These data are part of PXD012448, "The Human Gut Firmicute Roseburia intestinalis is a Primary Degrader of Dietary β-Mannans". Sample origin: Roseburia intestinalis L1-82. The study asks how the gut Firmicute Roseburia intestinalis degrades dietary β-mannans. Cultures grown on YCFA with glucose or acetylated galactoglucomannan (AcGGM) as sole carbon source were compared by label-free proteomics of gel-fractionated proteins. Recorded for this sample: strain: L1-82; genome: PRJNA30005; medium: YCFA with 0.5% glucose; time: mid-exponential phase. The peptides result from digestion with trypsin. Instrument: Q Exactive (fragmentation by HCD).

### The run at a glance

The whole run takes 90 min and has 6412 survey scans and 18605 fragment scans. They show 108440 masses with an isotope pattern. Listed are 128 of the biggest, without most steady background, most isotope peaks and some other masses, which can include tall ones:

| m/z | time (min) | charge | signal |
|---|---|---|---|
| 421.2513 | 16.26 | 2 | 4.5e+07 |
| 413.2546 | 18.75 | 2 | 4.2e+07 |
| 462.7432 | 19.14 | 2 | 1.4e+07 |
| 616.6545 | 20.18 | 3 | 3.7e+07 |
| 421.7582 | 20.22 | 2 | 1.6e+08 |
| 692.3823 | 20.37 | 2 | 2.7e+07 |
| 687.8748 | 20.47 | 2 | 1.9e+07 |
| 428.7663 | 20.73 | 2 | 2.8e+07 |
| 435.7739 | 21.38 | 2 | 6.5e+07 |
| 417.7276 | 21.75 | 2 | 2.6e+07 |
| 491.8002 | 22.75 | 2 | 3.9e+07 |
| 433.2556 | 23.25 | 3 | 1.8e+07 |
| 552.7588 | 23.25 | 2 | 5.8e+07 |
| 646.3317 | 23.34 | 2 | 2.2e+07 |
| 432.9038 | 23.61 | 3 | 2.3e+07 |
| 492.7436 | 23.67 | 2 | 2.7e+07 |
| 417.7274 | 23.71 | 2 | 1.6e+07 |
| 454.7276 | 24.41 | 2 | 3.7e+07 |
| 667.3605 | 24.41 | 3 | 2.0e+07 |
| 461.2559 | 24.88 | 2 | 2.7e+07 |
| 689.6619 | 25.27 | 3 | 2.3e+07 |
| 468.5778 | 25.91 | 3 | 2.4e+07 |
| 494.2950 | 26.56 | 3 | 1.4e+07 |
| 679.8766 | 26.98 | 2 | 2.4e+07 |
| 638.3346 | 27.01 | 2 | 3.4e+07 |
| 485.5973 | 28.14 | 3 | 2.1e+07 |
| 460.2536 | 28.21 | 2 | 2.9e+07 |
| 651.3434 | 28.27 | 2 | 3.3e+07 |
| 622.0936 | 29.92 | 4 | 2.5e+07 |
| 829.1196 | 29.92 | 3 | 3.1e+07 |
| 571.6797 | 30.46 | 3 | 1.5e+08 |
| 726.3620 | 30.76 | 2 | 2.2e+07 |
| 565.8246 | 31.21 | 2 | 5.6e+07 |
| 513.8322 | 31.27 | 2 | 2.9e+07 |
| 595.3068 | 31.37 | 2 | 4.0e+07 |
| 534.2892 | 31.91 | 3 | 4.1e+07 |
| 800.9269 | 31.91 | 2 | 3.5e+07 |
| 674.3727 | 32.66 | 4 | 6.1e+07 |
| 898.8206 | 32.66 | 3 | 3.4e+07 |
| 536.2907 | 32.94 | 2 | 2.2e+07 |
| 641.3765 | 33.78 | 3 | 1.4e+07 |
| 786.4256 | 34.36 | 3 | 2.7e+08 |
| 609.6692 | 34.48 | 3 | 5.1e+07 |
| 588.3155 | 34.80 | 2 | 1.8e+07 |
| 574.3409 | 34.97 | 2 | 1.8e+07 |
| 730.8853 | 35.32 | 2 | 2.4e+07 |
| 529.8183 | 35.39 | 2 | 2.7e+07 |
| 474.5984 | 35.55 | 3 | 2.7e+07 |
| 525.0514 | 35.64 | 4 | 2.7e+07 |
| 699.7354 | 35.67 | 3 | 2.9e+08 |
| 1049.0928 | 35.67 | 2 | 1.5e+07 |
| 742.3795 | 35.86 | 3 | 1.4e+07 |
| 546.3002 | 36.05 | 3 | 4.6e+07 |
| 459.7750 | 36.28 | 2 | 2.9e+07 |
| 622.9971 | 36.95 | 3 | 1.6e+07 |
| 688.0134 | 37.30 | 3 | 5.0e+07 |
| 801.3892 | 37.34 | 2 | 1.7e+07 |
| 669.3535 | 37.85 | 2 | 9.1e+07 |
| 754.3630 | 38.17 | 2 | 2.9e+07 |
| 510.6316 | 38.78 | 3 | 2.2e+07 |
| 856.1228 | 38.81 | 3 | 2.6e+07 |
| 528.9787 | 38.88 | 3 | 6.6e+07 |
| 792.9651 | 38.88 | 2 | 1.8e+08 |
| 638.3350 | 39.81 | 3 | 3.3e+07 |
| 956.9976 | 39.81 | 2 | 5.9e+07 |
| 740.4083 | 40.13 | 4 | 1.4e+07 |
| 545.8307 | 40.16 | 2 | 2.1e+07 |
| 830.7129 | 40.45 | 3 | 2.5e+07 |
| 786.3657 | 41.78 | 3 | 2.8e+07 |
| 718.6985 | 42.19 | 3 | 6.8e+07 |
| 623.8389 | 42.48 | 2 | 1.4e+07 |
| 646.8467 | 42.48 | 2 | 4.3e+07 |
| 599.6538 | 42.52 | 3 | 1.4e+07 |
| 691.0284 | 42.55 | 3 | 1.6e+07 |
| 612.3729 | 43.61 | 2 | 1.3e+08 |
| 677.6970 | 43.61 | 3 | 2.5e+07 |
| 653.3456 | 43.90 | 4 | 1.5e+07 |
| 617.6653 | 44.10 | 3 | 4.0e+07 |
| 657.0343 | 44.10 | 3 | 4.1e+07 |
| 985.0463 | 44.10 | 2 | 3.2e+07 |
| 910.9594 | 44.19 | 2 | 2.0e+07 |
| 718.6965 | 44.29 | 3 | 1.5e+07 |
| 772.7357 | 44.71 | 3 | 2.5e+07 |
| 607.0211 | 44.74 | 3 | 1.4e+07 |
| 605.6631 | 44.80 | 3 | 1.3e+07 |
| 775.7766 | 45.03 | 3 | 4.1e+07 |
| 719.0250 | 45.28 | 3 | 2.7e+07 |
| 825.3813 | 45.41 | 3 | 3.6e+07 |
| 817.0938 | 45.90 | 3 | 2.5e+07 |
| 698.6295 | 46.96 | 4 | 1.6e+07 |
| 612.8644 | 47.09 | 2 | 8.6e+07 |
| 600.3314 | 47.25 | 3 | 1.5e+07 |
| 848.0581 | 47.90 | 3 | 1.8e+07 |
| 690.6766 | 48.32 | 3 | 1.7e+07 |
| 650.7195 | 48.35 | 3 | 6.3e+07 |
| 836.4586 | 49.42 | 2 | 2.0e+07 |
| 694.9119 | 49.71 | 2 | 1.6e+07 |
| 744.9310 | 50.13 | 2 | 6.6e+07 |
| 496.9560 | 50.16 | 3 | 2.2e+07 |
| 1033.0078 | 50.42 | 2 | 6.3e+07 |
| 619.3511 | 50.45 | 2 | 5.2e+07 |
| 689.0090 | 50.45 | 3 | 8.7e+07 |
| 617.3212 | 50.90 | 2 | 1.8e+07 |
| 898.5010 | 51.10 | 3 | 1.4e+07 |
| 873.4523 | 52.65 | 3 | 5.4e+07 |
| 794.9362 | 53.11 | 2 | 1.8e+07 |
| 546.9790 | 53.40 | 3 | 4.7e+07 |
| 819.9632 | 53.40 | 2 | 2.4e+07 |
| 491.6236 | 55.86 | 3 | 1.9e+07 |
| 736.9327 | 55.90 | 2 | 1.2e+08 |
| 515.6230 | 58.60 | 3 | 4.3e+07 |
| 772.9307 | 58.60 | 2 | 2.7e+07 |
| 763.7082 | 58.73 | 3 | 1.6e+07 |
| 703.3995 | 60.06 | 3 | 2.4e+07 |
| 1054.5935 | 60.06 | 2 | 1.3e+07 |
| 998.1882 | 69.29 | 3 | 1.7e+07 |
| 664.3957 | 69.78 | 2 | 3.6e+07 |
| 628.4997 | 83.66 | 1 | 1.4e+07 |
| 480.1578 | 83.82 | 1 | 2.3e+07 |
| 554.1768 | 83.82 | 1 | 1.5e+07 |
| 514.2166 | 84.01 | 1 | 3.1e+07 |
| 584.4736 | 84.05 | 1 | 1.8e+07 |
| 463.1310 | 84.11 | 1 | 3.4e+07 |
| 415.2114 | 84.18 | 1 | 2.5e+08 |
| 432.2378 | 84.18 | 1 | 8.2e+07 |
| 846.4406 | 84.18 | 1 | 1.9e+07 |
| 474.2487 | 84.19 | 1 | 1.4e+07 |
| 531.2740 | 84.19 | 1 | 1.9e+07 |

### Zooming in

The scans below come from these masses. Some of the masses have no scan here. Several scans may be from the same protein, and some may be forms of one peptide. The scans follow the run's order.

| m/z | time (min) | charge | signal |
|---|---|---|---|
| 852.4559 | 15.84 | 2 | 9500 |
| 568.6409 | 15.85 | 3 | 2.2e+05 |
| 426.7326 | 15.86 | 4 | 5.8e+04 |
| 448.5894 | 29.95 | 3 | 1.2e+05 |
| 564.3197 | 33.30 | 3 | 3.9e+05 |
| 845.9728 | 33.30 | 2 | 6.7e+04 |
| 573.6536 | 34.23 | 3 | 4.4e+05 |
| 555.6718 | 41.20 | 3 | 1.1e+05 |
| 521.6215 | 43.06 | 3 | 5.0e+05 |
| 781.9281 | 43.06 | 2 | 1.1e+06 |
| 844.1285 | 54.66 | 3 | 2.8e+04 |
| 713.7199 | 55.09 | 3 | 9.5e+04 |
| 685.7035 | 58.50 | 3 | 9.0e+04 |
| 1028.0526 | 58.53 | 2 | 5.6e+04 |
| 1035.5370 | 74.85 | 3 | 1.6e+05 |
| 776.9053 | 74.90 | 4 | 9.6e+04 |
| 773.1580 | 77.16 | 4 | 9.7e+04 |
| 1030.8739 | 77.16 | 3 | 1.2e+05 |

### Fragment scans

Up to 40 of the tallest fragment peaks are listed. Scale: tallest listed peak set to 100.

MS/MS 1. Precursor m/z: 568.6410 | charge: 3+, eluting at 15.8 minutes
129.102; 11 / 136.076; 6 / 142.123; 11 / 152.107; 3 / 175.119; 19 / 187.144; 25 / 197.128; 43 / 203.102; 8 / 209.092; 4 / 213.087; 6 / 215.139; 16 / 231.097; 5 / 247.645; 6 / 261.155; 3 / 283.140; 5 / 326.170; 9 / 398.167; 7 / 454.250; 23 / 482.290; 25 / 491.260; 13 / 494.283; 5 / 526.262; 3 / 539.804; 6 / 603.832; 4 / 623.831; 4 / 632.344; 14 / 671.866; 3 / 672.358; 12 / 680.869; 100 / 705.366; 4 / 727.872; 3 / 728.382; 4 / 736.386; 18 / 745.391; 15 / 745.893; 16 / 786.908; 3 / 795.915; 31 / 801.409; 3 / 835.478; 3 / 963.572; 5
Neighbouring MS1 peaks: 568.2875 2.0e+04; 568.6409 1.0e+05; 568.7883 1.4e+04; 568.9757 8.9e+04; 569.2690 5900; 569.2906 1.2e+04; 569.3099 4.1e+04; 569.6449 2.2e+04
Candidate peptides:
* ITEPGQDKLVEYRR (0.99)
Peaks accounted for:
y(11)++: 680.87
b(2)-H2O: 197.13
y(13)++: 795.92
y(7)++: 482.29
a(2): 187.14
y(11)+++: 454.25
y(1): 175.12
y(12)-H2O++: 736.39
y(12)++ 13C: 745.89
b(2): 215.14
y(12)++: 745.39
y(10)++: 632.34
y(11)-NH3++: 672.36
b(3)-H2O: 326.17
int(TE-CO): 203.10
int(PGQD): 398.17
int(TE-H2O): 213.09
imm(Y): 136.08
y(3)++: 247.65
y(8)++: 539.80
int(TE): 231.10
y(3): 494.28
y(7): 963.57
int(PGQ): 283.14
y(10)-NH3++: 623.83
y(9)++: 603.83
y(5)-NH3: 705.37
y(11)-H2O++: 671.87
y(6): 835.48
int(PGQDK): 526.26
y(13)-H2O++: 786.91

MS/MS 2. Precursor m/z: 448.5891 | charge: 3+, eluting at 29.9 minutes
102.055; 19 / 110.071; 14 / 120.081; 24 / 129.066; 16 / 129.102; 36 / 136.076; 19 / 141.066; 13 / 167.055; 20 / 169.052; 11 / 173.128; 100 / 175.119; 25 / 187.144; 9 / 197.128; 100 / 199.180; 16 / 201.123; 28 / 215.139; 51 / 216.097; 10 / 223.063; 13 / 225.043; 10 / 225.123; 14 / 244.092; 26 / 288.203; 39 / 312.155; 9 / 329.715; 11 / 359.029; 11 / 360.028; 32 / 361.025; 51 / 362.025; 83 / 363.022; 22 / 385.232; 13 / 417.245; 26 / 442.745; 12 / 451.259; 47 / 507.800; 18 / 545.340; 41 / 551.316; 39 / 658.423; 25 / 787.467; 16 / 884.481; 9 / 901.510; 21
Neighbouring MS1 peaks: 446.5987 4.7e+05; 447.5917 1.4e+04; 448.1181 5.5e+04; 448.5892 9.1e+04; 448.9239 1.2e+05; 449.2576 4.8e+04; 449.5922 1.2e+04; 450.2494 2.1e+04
Candidate peptides:
* ELSLNEIKELR (0.99)
Peaks accounted for:
a(2): 215.14
y(7)++: 451.26
y(4): 545.34
y(2): 288.20
y(9)++: 551.32
y(3): 417.25
y(1): 175.12
y(5): 658.42
y(7): 901.51
a(1): 102.06
y(8)++: 507.80
y(6): 787.47
b(2)-H2O: 225.12
y(6)-H2O++: 385.23
y(7)-NH3++: 442.75
y(5)++: 329.72
b(3)-H2O: 312.16
y(7)-NH3: 884.48

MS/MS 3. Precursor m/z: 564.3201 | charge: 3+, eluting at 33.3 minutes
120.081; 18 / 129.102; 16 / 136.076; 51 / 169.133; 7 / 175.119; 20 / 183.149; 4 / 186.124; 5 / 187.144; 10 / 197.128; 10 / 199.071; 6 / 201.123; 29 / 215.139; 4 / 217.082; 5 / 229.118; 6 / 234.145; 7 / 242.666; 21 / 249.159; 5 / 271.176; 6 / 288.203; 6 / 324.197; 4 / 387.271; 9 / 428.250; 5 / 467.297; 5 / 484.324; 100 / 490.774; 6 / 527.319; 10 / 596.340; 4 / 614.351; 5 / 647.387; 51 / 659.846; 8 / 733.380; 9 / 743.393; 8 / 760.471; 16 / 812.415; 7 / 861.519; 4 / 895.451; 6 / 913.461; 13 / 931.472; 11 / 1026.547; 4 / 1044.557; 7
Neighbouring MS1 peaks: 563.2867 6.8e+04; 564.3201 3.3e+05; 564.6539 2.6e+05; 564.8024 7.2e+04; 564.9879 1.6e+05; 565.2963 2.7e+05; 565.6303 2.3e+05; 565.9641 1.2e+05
Candidate peptides:
* KAIDVSESTLYPVLR (0.99)
Peaks accounted for:
y(4): 484.32
y(5): 647.39
imm(Y): 136.08
int(ID-CO): 201.12
y(4)++: 242.67
y(1): 175.12
y(6): 760.47
b(9)-H2O: 913.46
b(9): 931.47
b(5): 527.32
int(TL-CO): 187.14
int(PV): 197.13
y(3): 387.27
b(7): 743.39
int(PV-CO): 169.13
b(8)-H2O: 812.42
b(10): 1044.56
int(ID): 229.12
y(2): 288.20
y(2)-NH3: 271.18
int(SE-H2O): 199.07
b(4): 428.25
b(6): 614.35
y(4)-NH3: 467.30
int(SE): 217.08
b(6)-H2O: 596.34
int(TL): 215.14
b(10)-H2O: 1026.55
y(7): 861.52
y(5)++: 324.20

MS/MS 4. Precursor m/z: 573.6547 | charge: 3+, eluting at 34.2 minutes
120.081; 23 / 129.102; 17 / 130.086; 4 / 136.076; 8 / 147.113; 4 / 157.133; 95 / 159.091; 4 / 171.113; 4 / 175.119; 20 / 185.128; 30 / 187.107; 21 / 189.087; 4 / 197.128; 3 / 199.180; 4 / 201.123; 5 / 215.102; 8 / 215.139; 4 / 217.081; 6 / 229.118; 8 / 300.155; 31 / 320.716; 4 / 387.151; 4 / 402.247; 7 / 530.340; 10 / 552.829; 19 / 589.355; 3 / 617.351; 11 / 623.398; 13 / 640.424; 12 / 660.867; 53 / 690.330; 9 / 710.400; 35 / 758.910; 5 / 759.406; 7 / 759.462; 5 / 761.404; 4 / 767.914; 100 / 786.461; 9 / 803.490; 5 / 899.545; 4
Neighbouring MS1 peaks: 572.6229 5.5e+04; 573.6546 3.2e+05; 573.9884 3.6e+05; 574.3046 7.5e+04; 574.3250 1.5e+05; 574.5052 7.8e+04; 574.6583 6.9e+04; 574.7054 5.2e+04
Candidate peptides:
* AIDVSESTLYPVLRR (0.99)
Peaks accounted for:
y(13)++: 767.91
a(2): 157.13
y(11)++: 660.87
y(12)++: 710.40
b(3): 300.16
b(2): 185.13
int(VS): 187.11
y(1): 175.12
y(9)++: 552.83
y(5)-NH3: 623.40
y(5): 640.42
y(10)++: 617.35
y(6)-NH3: 786.46
imm(Y): 136.08
int(DV): 215.10
int(ID): 229.12
y(13)-NH3++: 759.41
y(6)++: 402.25
int(SE): 217.08
y(6): 803.49
y(13)-H2O++: 758.91
int(ID-CO): 201.12
int(TL): 215.14
y(7)-NH3: 899.55
y(5)++: 320.72
int(ST): 189.09
int(PV): 197.13

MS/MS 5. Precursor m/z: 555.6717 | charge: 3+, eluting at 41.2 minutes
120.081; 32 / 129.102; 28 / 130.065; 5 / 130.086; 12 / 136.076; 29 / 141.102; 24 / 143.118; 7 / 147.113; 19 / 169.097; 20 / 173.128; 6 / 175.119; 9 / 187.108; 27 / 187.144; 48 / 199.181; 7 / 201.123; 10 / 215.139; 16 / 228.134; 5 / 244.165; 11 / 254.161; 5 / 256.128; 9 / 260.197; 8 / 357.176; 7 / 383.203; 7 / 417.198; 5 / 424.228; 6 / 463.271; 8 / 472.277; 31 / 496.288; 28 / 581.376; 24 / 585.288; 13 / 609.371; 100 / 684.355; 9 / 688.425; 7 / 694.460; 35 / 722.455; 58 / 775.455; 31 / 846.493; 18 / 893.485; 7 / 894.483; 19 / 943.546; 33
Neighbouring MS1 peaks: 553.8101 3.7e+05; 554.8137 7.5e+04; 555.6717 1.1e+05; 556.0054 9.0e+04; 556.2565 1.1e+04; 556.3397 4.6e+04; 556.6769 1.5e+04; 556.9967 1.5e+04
Candidate peptides:
* RPELLIPASSLEVLK (0.99)
Peaks accounted for:
b(5): 609.37
b(6): 722.46
a(6): 694.46
y(9): 943.55
y(9)++: 472.28
y(7): 775.46
b(4): 496.29
y(1)-H2O: 129.10
a(5): 581.38
int(PA-CO): 141.10
int(PA): 169.10
y(1): 147.11
y(8): 846.49
int(PASSLE): 585.29
y(1)-NH3: 130.09
int(SL): 201.12
int(PAS): 256.13
y(2): 260.20
y(9)-H2O++: 463.27
y(6): 688.43
b(3): 383.20
int(SL-CO): 173.13
int(SSLE): 417.20
b(2): 254.16

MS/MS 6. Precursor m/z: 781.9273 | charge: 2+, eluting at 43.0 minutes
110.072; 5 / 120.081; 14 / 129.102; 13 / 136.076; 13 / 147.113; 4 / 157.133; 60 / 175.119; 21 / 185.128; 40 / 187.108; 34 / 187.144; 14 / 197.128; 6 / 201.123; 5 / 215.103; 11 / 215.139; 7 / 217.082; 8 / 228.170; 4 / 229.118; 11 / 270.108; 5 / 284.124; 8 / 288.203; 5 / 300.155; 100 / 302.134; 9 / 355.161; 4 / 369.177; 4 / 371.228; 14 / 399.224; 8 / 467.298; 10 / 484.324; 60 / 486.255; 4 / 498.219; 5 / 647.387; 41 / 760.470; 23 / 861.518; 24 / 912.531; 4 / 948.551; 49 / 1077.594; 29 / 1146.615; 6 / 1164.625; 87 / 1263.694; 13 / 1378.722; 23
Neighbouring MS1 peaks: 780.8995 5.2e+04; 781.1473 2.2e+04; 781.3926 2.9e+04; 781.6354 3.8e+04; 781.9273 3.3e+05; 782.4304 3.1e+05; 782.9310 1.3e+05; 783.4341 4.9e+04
Relative to scan 3, this peptide measures about 128.10 Da lighter. The peaks in common include scan 3's y(1), y(2), y(4), y(5), y(6) and y(7). Moved by the same mass: that scan's b(4) to 300.16 (b(3) here), b(5) to 399.22 (b(4) here), b(6) to 486.26 (b(5) here).
Candidate peptides:
* AIDVSESTLYPVLR (0.99)
Peaks accounted for:
b(3): 300.16
y(10): 1164.63
y(4): 484.32
a(2): 157.13
y(8): 948.55
y(5): 647.39
b(2): 185.13
int(VS): 187.11
y(9): 1077.59
y(7): 861.52
y(6): 760.47
y(12): 1378.72
y(1): 175.12
int(TL-CO): 187.14
a(4): 371.23
imm(Y): 136.08
y(11): 1263.69
int(ID): 229.12
int(DV): 215.10
y(4)-NH3: 467.30
int(DVS): 302.13
int(DVS-H2O): 284.12
int(SE): 217.08
b(4): 399.22
int(TL): 215.14
y(10)-H2O: 1146.62
int(PV): 197.13
y(2): 288.20
int(ID-CO): 201.12
b(5): 486.26

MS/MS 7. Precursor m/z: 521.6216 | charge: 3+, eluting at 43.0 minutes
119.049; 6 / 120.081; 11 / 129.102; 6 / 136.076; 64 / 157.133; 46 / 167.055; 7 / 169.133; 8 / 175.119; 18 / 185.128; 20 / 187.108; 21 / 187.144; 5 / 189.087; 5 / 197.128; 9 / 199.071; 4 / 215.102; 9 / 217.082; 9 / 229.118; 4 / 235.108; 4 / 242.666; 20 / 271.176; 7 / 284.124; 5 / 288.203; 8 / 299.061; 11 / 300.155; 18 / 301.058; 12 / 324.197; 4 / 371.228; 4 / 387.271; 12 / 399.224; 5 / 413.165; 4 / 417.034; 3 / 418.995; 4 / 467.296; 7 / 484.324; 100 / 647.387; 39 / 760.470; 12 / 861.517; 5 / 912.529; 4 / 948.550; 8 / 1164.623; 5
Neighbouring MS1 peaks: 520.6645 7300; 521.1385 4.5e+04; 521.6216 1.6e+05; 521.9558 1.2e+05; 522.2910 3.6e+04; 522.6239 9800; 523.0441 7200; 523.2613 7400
The same neutral mass as scan 6, at another charge and at about the same time. The peaks in common include that scan's y(1), y(2), y(4), y(5), y(6), y(7), y(8) and y(10).
Candidate peptides:
* AIDVSESTLYPVLR (0.99)
Peaks accounted for:
y(4): 484.32
imm(Y): 136.08
a(2): 157.13
y(5): 647.39
int(VS): 187.11
y(4)++: 242.67
b(2): 185.13
y(1): 175.12
b(3): 300.16
y(6): 760.47
y(3): 387.27
int(DV): 215.10
int(PV): 197.13
int(SE): 217.08
y(2): 288.20
y(8): 948.55
int(PV-CO): 169.13
y(2)-NH3: 271.18
y(4)-NH3: 467.30
y(7): 861.52
int(ST): 189.09
b(4): 399.22
y(10): 1164.62
a(4): 371.23
y(5)++: 324.20
int(ID): 229.12
int(SE-H2O): 199.07

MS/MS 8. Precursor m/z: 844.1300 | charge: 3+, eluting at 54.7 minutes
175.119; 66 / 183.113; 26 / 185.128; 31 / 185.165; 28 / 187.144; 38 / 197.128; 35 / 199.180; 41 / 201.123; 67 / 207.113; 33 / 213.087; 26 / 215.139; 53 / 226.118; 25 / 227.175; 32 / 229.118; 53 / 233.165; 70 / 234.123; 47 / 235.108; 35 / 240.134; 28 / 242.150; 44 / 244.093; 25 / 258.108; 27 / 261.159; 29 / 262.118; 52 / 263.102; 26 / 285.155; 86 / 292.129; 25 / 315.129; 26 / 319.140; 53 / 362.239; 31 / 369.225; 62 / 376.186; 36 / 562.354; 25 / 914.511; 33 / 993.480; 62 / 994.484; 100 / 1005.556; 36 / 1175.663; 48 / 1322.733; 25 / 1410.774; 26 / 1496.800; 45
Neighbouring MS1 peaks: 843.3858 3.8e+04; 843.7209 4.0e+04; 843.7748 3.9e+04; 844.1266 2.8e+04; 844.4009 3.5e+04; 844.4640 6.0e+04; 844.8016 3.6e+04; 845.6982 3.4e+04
Candidate peptides:
* AVNFGIVYGISSFGLSQDLSISKK (0.90)
Peaks accounted for:
b(3): 285.16
y(11): 1175.66
y(14): 1496.80
y(9): 1005.56
y(3): 362.24
y(12): 1322.73
y(5): 562.35

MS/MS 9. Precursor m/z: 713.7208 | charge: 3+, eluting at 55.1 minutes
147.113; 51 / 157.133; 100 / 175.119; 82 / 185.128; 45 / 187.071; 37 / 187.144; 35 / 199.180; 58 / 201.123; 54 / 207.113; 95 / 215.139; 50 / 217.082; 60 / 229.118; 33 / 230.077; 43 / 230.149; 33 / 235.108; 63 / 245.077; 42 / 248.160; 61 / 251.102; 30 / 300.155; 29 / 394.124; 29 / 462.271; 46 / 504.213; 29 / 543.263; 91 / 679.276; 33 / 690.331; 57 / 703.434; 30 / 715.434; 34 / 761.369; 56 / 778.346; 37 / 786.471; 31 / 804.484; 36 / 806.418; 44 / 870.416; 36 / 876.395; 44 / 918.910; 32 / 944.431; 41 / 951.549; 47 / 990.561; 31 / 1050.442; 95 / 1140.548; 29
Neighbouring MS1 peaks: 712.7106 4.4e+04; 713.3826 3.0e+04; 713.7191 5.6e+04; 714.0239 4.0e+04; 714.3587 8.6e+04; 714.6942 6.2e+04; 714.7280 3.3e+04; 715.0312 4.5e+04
Candidate peptides: unassigned

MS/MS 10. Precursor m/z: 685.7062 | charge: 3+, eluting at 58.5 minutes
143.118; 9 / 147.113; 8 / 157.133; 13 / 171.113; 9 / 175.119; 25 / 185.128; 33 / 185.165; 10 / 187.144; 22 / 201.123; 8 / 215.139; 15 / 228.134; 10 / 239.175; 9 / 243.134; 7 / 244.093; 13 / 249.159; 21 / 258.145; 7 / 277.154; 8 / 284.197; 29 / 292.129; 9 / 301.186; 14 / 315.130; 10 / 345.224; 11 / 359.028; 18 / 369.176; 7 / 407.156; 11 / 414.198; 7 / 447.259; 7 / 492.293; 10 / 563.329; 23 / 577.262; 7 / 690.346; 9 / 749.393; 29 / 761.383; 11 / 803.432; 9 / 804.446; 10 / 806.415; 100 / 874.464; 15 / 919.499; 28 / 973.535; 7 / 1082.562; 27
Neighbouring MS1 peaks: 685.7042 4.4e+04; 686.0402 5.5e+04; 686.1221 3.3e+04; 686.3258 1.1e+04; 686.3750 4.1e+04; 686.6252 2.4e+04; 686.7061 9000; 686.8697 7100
Candidate peptides:
* IAVIYGADAVYIGGEAFGLR (0.99)
Peaks accounted for:
y(8): 806.42
b(2): 185.13
b(3): 284.20
y(7): 749.39
y(9): 919.50
y(10): 1082.56
y(1): 175.12
y(5): 563.33
int(IY-CO): 249.16
b(9): 874.46
a(2): 157.13
int(GAD): 244.09
int(YGAD): 407.16
y(3): 345.22
int(GADA): 315.13
int(IGG): 228.13
y(4): 492.29
int(AV-CO): 143.12
b(8): 803.43
int(AV): 171.11
int(YGA): 292.13
int(IY): 277.15
b(10): 973.54
int(AVIY): 447.26

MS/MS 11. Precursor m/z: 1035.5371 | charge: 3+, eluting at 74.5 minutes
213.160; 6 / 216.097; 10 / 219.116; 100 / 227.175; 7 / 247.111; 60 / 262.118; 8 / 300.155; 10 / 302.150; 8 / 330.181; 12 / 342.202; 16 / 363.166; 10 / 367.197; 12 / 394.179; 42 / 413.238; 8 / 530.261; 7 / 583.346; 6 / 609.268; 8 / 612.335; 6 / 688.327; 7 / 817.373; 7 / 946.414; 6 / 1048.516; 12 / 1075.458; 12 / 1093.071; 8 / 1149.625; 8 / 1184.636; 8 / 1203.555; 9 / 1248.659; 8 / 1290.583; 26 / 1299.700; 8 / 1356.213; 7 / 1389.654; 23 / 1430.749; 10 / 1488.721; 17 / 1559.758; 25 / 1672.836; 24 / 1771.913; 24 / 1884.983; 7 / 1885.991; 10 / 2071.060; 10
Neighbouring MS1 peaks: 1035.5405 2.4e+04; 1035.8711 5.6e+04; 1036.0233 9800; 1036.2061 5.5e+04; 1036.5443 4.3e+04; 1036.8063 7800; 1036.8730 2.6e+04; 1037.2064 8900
Candidate peptides:
* M[Oxidation]VFNTGAALLDAIVLAVVSKEEEGTYGYK (0.99)
Peaks accounted for:
a(2): 219.12
b(2): 247.11
b(3): 394.18
y(11): 1290.58
y(14): 1559.76
y(16): 1771.91
y(15): 1672.84
y(12): 1389.65
y(13): 1488.72
int(LLD): 342.20
y(3): 367.20
y(9): 1075.46
b(3)-CH4SO: 330.18
y(19): 2071.06
int(LDA): 300.16
int(FNT): 363.17
y(17) 13C: 1885.99
int(NT): 216.10
y(10): 1203.56
y(22)++: 1184.64
int(FN): 262.12
y(24)++: 1248.66
b(5): 609.27
int(ALLD): 413.24
y(4): 530.26
y(17): 1884.98
int(LL): 227.18
y(7): 817.37
y(26)++: 1356.21
y(6): 688.33
int(IV): 213.16
y(8): 946.41

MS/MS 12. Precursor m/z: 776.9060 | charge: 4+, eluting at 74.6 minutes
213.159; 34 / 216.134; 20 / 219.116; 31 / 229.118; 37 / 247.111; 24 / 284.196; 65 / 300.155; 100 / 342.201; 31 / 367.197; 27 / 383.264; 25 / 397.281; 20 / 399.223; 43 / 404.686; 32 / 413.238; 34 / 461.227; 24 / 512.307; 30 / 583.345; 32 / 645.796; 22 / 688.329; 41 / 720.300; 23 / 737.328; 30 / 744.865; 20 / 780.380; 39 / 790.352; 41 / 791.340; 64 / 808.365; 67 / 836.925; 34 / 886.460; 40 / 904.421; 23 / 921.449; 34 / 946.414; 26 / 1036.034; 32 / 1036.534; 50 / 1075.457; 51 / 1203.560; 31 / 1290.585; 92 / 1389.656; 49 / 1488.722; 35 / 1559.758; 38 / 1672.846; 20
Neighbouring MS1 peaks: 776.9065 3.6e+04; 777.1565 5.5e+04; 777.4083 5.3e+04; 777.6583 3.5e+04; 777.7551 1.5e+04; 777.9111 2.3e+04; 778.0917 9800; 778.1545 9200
Same neutral mass as scan 11, at another charge and at about the same time. Shared peaks include scan 11's y(8), y(9), y(10), y(11), y(12), y(13), y(14) and y(15).
Candidate peptides:
* M[Oxidation]VFNTGAALLDAIVLAVVSKEEEGTYGYK (0.99)
Peaks accounted for:
int(LDA): 300.16
y(11): 1290.59
b(8): 808.37
int(AIV): 284.20
b(8)-NH3: 791.34
y(9): 1075.46
y(19)++ 13C: 1036.53
y(12): 1389.66
int(DAIV): 399.22
y(6): 688.33
b(8)-H2O: 790.35
y(16)++: 886.46
y(14)++: 780.38
y(14): 1559.76
int(LD): 229.12
y(13): 1488.72
b(9): 921.45
int(IV): 213.16
y(15)++: 836.93
int(ALLD): 413.24
y(19)++: 1036.03
a(2): 219.12
int(LLD): 342.20
y(10): 1203.56
b(7): 737.33
y(3): 367.20
y(8): 946.41
int(VLAV): 383.26
b(2): 247.11
b(7)-NH3: 720.30
b(9)-NH3: 904.42
y(11)++: 645.80
y(15): 1672.85
int(AIVL): 397.28
y(13)++: 744.87
int(SK): 216.13

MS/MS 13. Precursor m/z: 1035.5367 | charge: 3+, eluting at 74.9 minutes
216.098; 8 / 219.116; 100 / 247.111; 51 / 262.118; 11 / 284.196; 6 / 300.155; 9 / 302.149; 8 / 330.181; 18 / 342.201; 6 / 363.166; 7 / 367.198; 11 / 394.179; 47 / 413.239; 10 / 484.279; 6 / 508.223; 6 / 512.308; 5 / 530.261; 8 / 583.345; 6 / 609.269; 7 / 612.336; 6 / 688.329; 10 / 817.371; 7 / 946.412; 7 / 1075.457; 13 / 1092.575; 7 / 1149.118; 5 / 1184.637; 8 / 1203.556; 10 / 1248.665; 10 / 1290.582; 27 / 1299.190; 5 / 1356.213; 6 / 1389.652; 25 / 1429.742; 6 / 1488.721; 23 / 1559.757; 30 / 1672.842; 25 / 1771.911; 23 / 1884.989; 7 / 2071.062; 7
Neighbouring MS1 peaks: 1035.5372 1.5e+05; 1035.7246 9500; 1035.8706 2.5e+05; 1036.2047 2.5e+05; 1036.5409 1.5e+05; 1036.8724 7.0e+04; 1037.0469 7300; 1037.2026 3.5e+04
The same precursor as scan 11 and at about the same time. The peaks in common include that scan's y(14), y(15), y(16), y(17), y(19), y(22)++, y(24)++ and y(26)++.
Candidate peptides:
* M[Oxidation]VFNTGAALLDAIVLAVVSKEEEGTYGYK (0.99)
Peaks accounted for:
a(2): 219.12
b(2): 247.11
b(3): 394.18
y(14): 1559.76
y(11): 1290.58
y(12): 1389.65
y(15): 1672.84
y(13): 1488.72
y(16): 1771.91
b(3)-CH4SO: 330.18
y(9): 1075.46
int(FN): 262.12
y(3): 367.20
y(6): 688.33
y(10): 1203.56
y(24)++: 1248.67
int(ALLD): 413.24
int(LDA): 300.16
int(NT): 216.10
y(4): 530.26
y(22)++: 1184.64
y(19): 2071.06
y(8): 946.41
int(FNT): 363.17
y(20)++: 1092.58
b(5): 609.27
y(7): 817.37
y(17): 1884.99
b(4): 508.22
y(26)++: 1356.21
y(27)++: 1429.74
int(LLD): 342.20
int(AIV): 284.20
y(25)++: 1299.19
y(21)++: 1149.12

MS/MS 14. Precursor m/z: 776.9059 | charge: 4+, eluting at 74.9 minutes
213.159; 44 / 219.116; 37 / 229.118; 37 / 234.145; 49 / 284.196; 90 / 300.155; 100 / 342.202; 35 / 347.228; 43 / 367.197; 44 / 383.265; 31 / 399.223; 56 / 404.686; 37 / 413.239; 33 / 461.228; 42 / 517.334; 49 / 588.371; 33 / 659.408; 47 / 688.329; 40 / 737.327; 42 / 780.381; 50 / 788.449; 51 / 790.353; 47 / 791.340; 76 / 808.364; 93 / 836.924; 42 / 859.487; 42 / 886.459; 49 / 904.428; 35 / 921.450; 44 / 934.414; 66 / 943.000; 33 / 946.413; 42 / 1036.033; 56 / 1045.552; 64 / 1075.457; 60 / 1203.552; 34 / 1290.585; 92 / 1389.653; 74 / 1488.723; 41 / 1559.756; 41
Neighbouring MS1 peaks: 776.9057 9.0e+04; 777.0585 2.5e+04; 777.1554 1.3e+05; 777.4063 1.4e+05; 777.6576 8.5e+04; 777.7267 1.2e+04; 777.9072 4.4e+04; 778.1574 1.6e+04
The same precursor as scan 12 and at about the same time. The peaks in common include scan 12's y(11), y(12), y(13), y(14), y(14)++, y(15)++, y(16)++ and y(19)++.
Candidate peptides:
* M[Oxidation]VFNTGAALLDAIVLAVVSKEEEGTYGYK (0.99)
Peaks accounted for:
int(LDA): 300.16
b(8): 808.36
y(11): 1290.59
int(AIV): 284.20
b(8)-NH3: 791.34
y(12): 1389.65
y(9): 1075.46
int(DAIV): 399.22
y(19)++: 1036.03
y(14)++: 780.38
y(16)++: 886.46
b(8)-H2O: 790.35
y(3): 367.20
int(IV): 213.16
b(9): 921.45
b(7): 737.33
y(8): 946.41
y(15)++: 836.92
y(14): 1559.76
y(13): 1488.72
y(6): 688.33
int(LD): 229.12
a(2): 219.12
b(9)-NH3: 904.43
int(LLD): 342.20
y(10): 1203.55
y(17)++: 943.00
int(ALLD): 413.24
int(VLAV): 383.27

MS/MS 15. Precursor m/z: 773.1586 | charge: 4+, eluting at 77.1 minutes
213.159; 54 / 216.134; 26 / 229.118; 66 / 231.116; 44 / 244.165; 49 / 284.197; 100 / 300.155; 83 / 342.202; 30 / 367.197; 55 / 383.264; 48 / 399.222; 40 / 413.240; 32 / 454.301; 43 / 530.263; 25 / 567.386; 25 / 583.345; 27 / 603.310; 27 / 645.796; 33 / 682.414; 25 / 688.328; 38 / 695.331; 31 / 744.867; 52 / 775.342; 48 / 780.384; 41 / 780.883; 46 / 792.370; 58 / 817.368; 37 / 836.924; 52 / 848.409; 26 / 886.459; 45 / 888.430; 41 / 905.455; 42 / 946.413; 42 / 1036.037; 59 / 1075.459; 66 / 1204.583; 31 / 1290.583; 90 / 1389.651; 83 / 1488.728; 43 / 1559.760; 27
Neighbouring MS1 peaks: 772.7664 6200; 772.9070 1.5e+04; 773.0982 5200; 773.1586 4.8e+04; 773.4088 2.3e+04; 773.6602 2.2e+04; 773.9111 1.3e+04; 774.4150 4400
Candidate peptides:
* MVFNTGAALLDAIVLAVVSKEEEGTYGYK isolated at M+1 (0.99)
Peaks accounted for:
int(AIV): 284.20
y(11): 1290.58
y(12): 1389.65
int(LDA): 300.16
y(9): 1075.46
int(LD): 229.12
y(19)++: 1036.04
b(8): 792.37
y(3): 367.20
int(IV): 213.16
y(15)++: 836.92
y(13)++: 744.87
int(VLAV): 383.26
b(8)-NH3: 775.34
y(14)++ 13C: 780.88
y(16)++: 886.46
b(2): 231.12
y(13): 1488.73
y(8): 946.41
b(9): 905.46
b(9)-NH3: 888.43
y(14)++: 780.38
int(DAIV): 399.22
y(6): 688.33
y(7): 817.37
y(11)++: 645.80
int(ALLD): 413.24
y(12)++: 695.33
int(LLD): 342.20
y(14): 1559.76
int(SK): 216.13
y(4): 530.26

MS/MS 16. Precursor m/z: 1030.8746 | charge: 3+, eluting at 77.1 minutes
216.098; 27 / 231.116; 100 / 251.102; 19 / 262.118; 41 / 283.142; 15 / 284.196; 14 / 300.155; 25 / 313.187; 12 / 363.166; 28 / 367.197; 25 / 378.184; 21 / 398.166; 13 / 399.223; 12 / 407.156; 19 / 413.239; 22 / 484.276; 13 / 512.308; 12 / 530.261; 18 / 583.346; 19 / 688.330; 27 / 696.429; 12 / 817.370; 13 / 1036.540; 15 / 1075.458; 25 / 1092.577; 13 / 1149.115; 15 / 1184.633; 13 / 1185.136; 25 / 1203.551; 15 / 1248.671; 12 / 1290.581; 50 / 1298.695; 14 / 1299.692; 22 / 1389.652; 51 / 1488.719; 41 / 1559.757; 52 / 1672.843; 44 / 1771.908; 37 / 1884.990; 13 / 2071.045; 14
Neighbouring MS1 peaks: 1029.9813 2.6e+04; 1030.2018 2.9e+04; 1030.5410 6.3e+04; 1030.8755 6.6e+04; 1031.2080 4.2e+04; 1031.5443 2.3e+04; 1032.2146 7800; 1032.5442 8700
Candidate peptides:
* MVFNTGAALLDAIVLAVVSKEEEGTYGYK isolated at M+2 (0.95)
Peaks accounted for:
b(2): 231.12
y(14): 1559.76
y(12): 1389.65
y(11): 1290.58
y(15): 1672.84
y(13): 1488.72
int(FN): 262.12
y(16): 1771.91
int(FNT): 363.17
y(6): 688.33
int(NT): 216.10
y(3): 367.20
y(22)++ 13C: 1185.14
int(LDA): 300.16
y(9): 1075.46
int(ALLD): 413.24
b(3): 378.18
y(4): 530.26
y(10): 1203.55
y(21)++: 1149.12
int(AIV): 284.20
y(19): 2071.05
y(22)++: 1184.63
y(20)++: 1092.58
y(17): 1884.99
y(7): 817.37
y(24)++: 1248.67
int(GAAL): 313.19
int(DAIV): 399.22

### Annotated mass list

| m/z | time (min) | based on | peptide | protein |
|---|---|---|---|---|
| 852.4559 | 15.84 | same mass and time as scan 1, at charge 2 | ITEPGQDKLVEYRR | Transcriptional regulator, PadR family (C7G6H6) |
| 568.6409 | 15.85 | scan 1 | ITEPGQDKLVEYRR | Transcriptional regulator, PadR family (C7G6H6) |
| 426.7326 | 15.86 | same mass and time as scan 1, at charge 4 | ITEPGQDKLVEYRR | Transcriptional regulator, PadR family (C7G6H6) |
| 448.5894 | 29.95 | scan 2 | ELSLNEIKELR | Peptidase, U32 family (C7GD37) |
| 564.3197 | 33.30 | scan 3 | KAIDVSESTLYPVLR | Transcriptional regulator, PadR family (C7G6H6) |
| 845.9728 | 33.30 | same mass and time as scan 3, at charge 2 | KAIDVSESTLYPVLR | Transcriptional regulator, PadR family (C7G6H6) |
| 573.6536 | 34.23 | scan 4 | AIDVSESTLYPVLRR | Transcriptional regulator, PadR family (C7G6H6) |
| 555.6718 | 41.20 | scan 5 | RPELLIPASSLEVLK | Peptidase, U32 family (C7GD37) |
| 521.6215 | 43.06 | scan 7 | AIDVSESTLYPVLR | Transcriptional regulator, PadR family (C7G6H6) |
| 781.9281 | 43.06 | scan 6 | AIDVSESTLYPVLR | Transcriptional regulator, PadR family (C7G6H6) |
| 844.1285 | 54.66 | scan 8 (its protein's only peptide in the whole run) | AVNFGIVYGISSFGLSQDLSISKK | polA (rests on one peptide) |
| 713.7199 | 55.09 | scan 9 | unknown | - |
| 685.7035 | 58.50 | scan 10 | IAVIYGADAVYIGGEAFGLR | Peptidase, U32 family (C7GD37) |
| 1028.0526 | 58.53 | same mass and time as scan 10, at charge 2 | IAVIYGADAVYIGGEAFGLR | Peptidase, U32 family (C7GD37) |
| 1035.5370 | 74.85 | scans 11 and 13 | M[Oxidation]VFNTGAALLDAIVLAVVSKEEEGTYGYK | Transcriptional regulator, PadR family (C7G6H6) |
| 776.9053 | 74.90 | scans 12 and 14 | M[Oxidation]VFNTGAALLDAIVLAVVSKEEEGTYGYK | Transcriptional regulator, PadR family (C7G6H6) |
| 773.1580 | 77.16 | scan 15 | MVFNTGAALLDAIVLAVVSKEEEGTYGYK isolated at M+1 | Transcriptional regulator, PadR family (C7G6H6) |
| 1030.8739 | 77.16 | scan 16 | MVFNTGAALLDAIVLAVVSKEEEGTYGYK isolated at M+2 | Transcriptional regulator, PadR family (C7G6H6) |

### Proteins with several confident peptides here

- Scans 1, 3, 4, 6, 7, 11, 12, 13, 14, 15 and 16: 5 peptides of Transcriptional regulator, PadR family (RIL182_01084, C7G6H6). These scans cover residues 1-29, 36-51 and 75-88 of its 106 residues.
- Scans 2, 5 and 10: 3 peptides of Peptidase, U32 family (ydcP_2, C7GD37). These scans cover residues 3-37 and 147-157 of its 411 residues.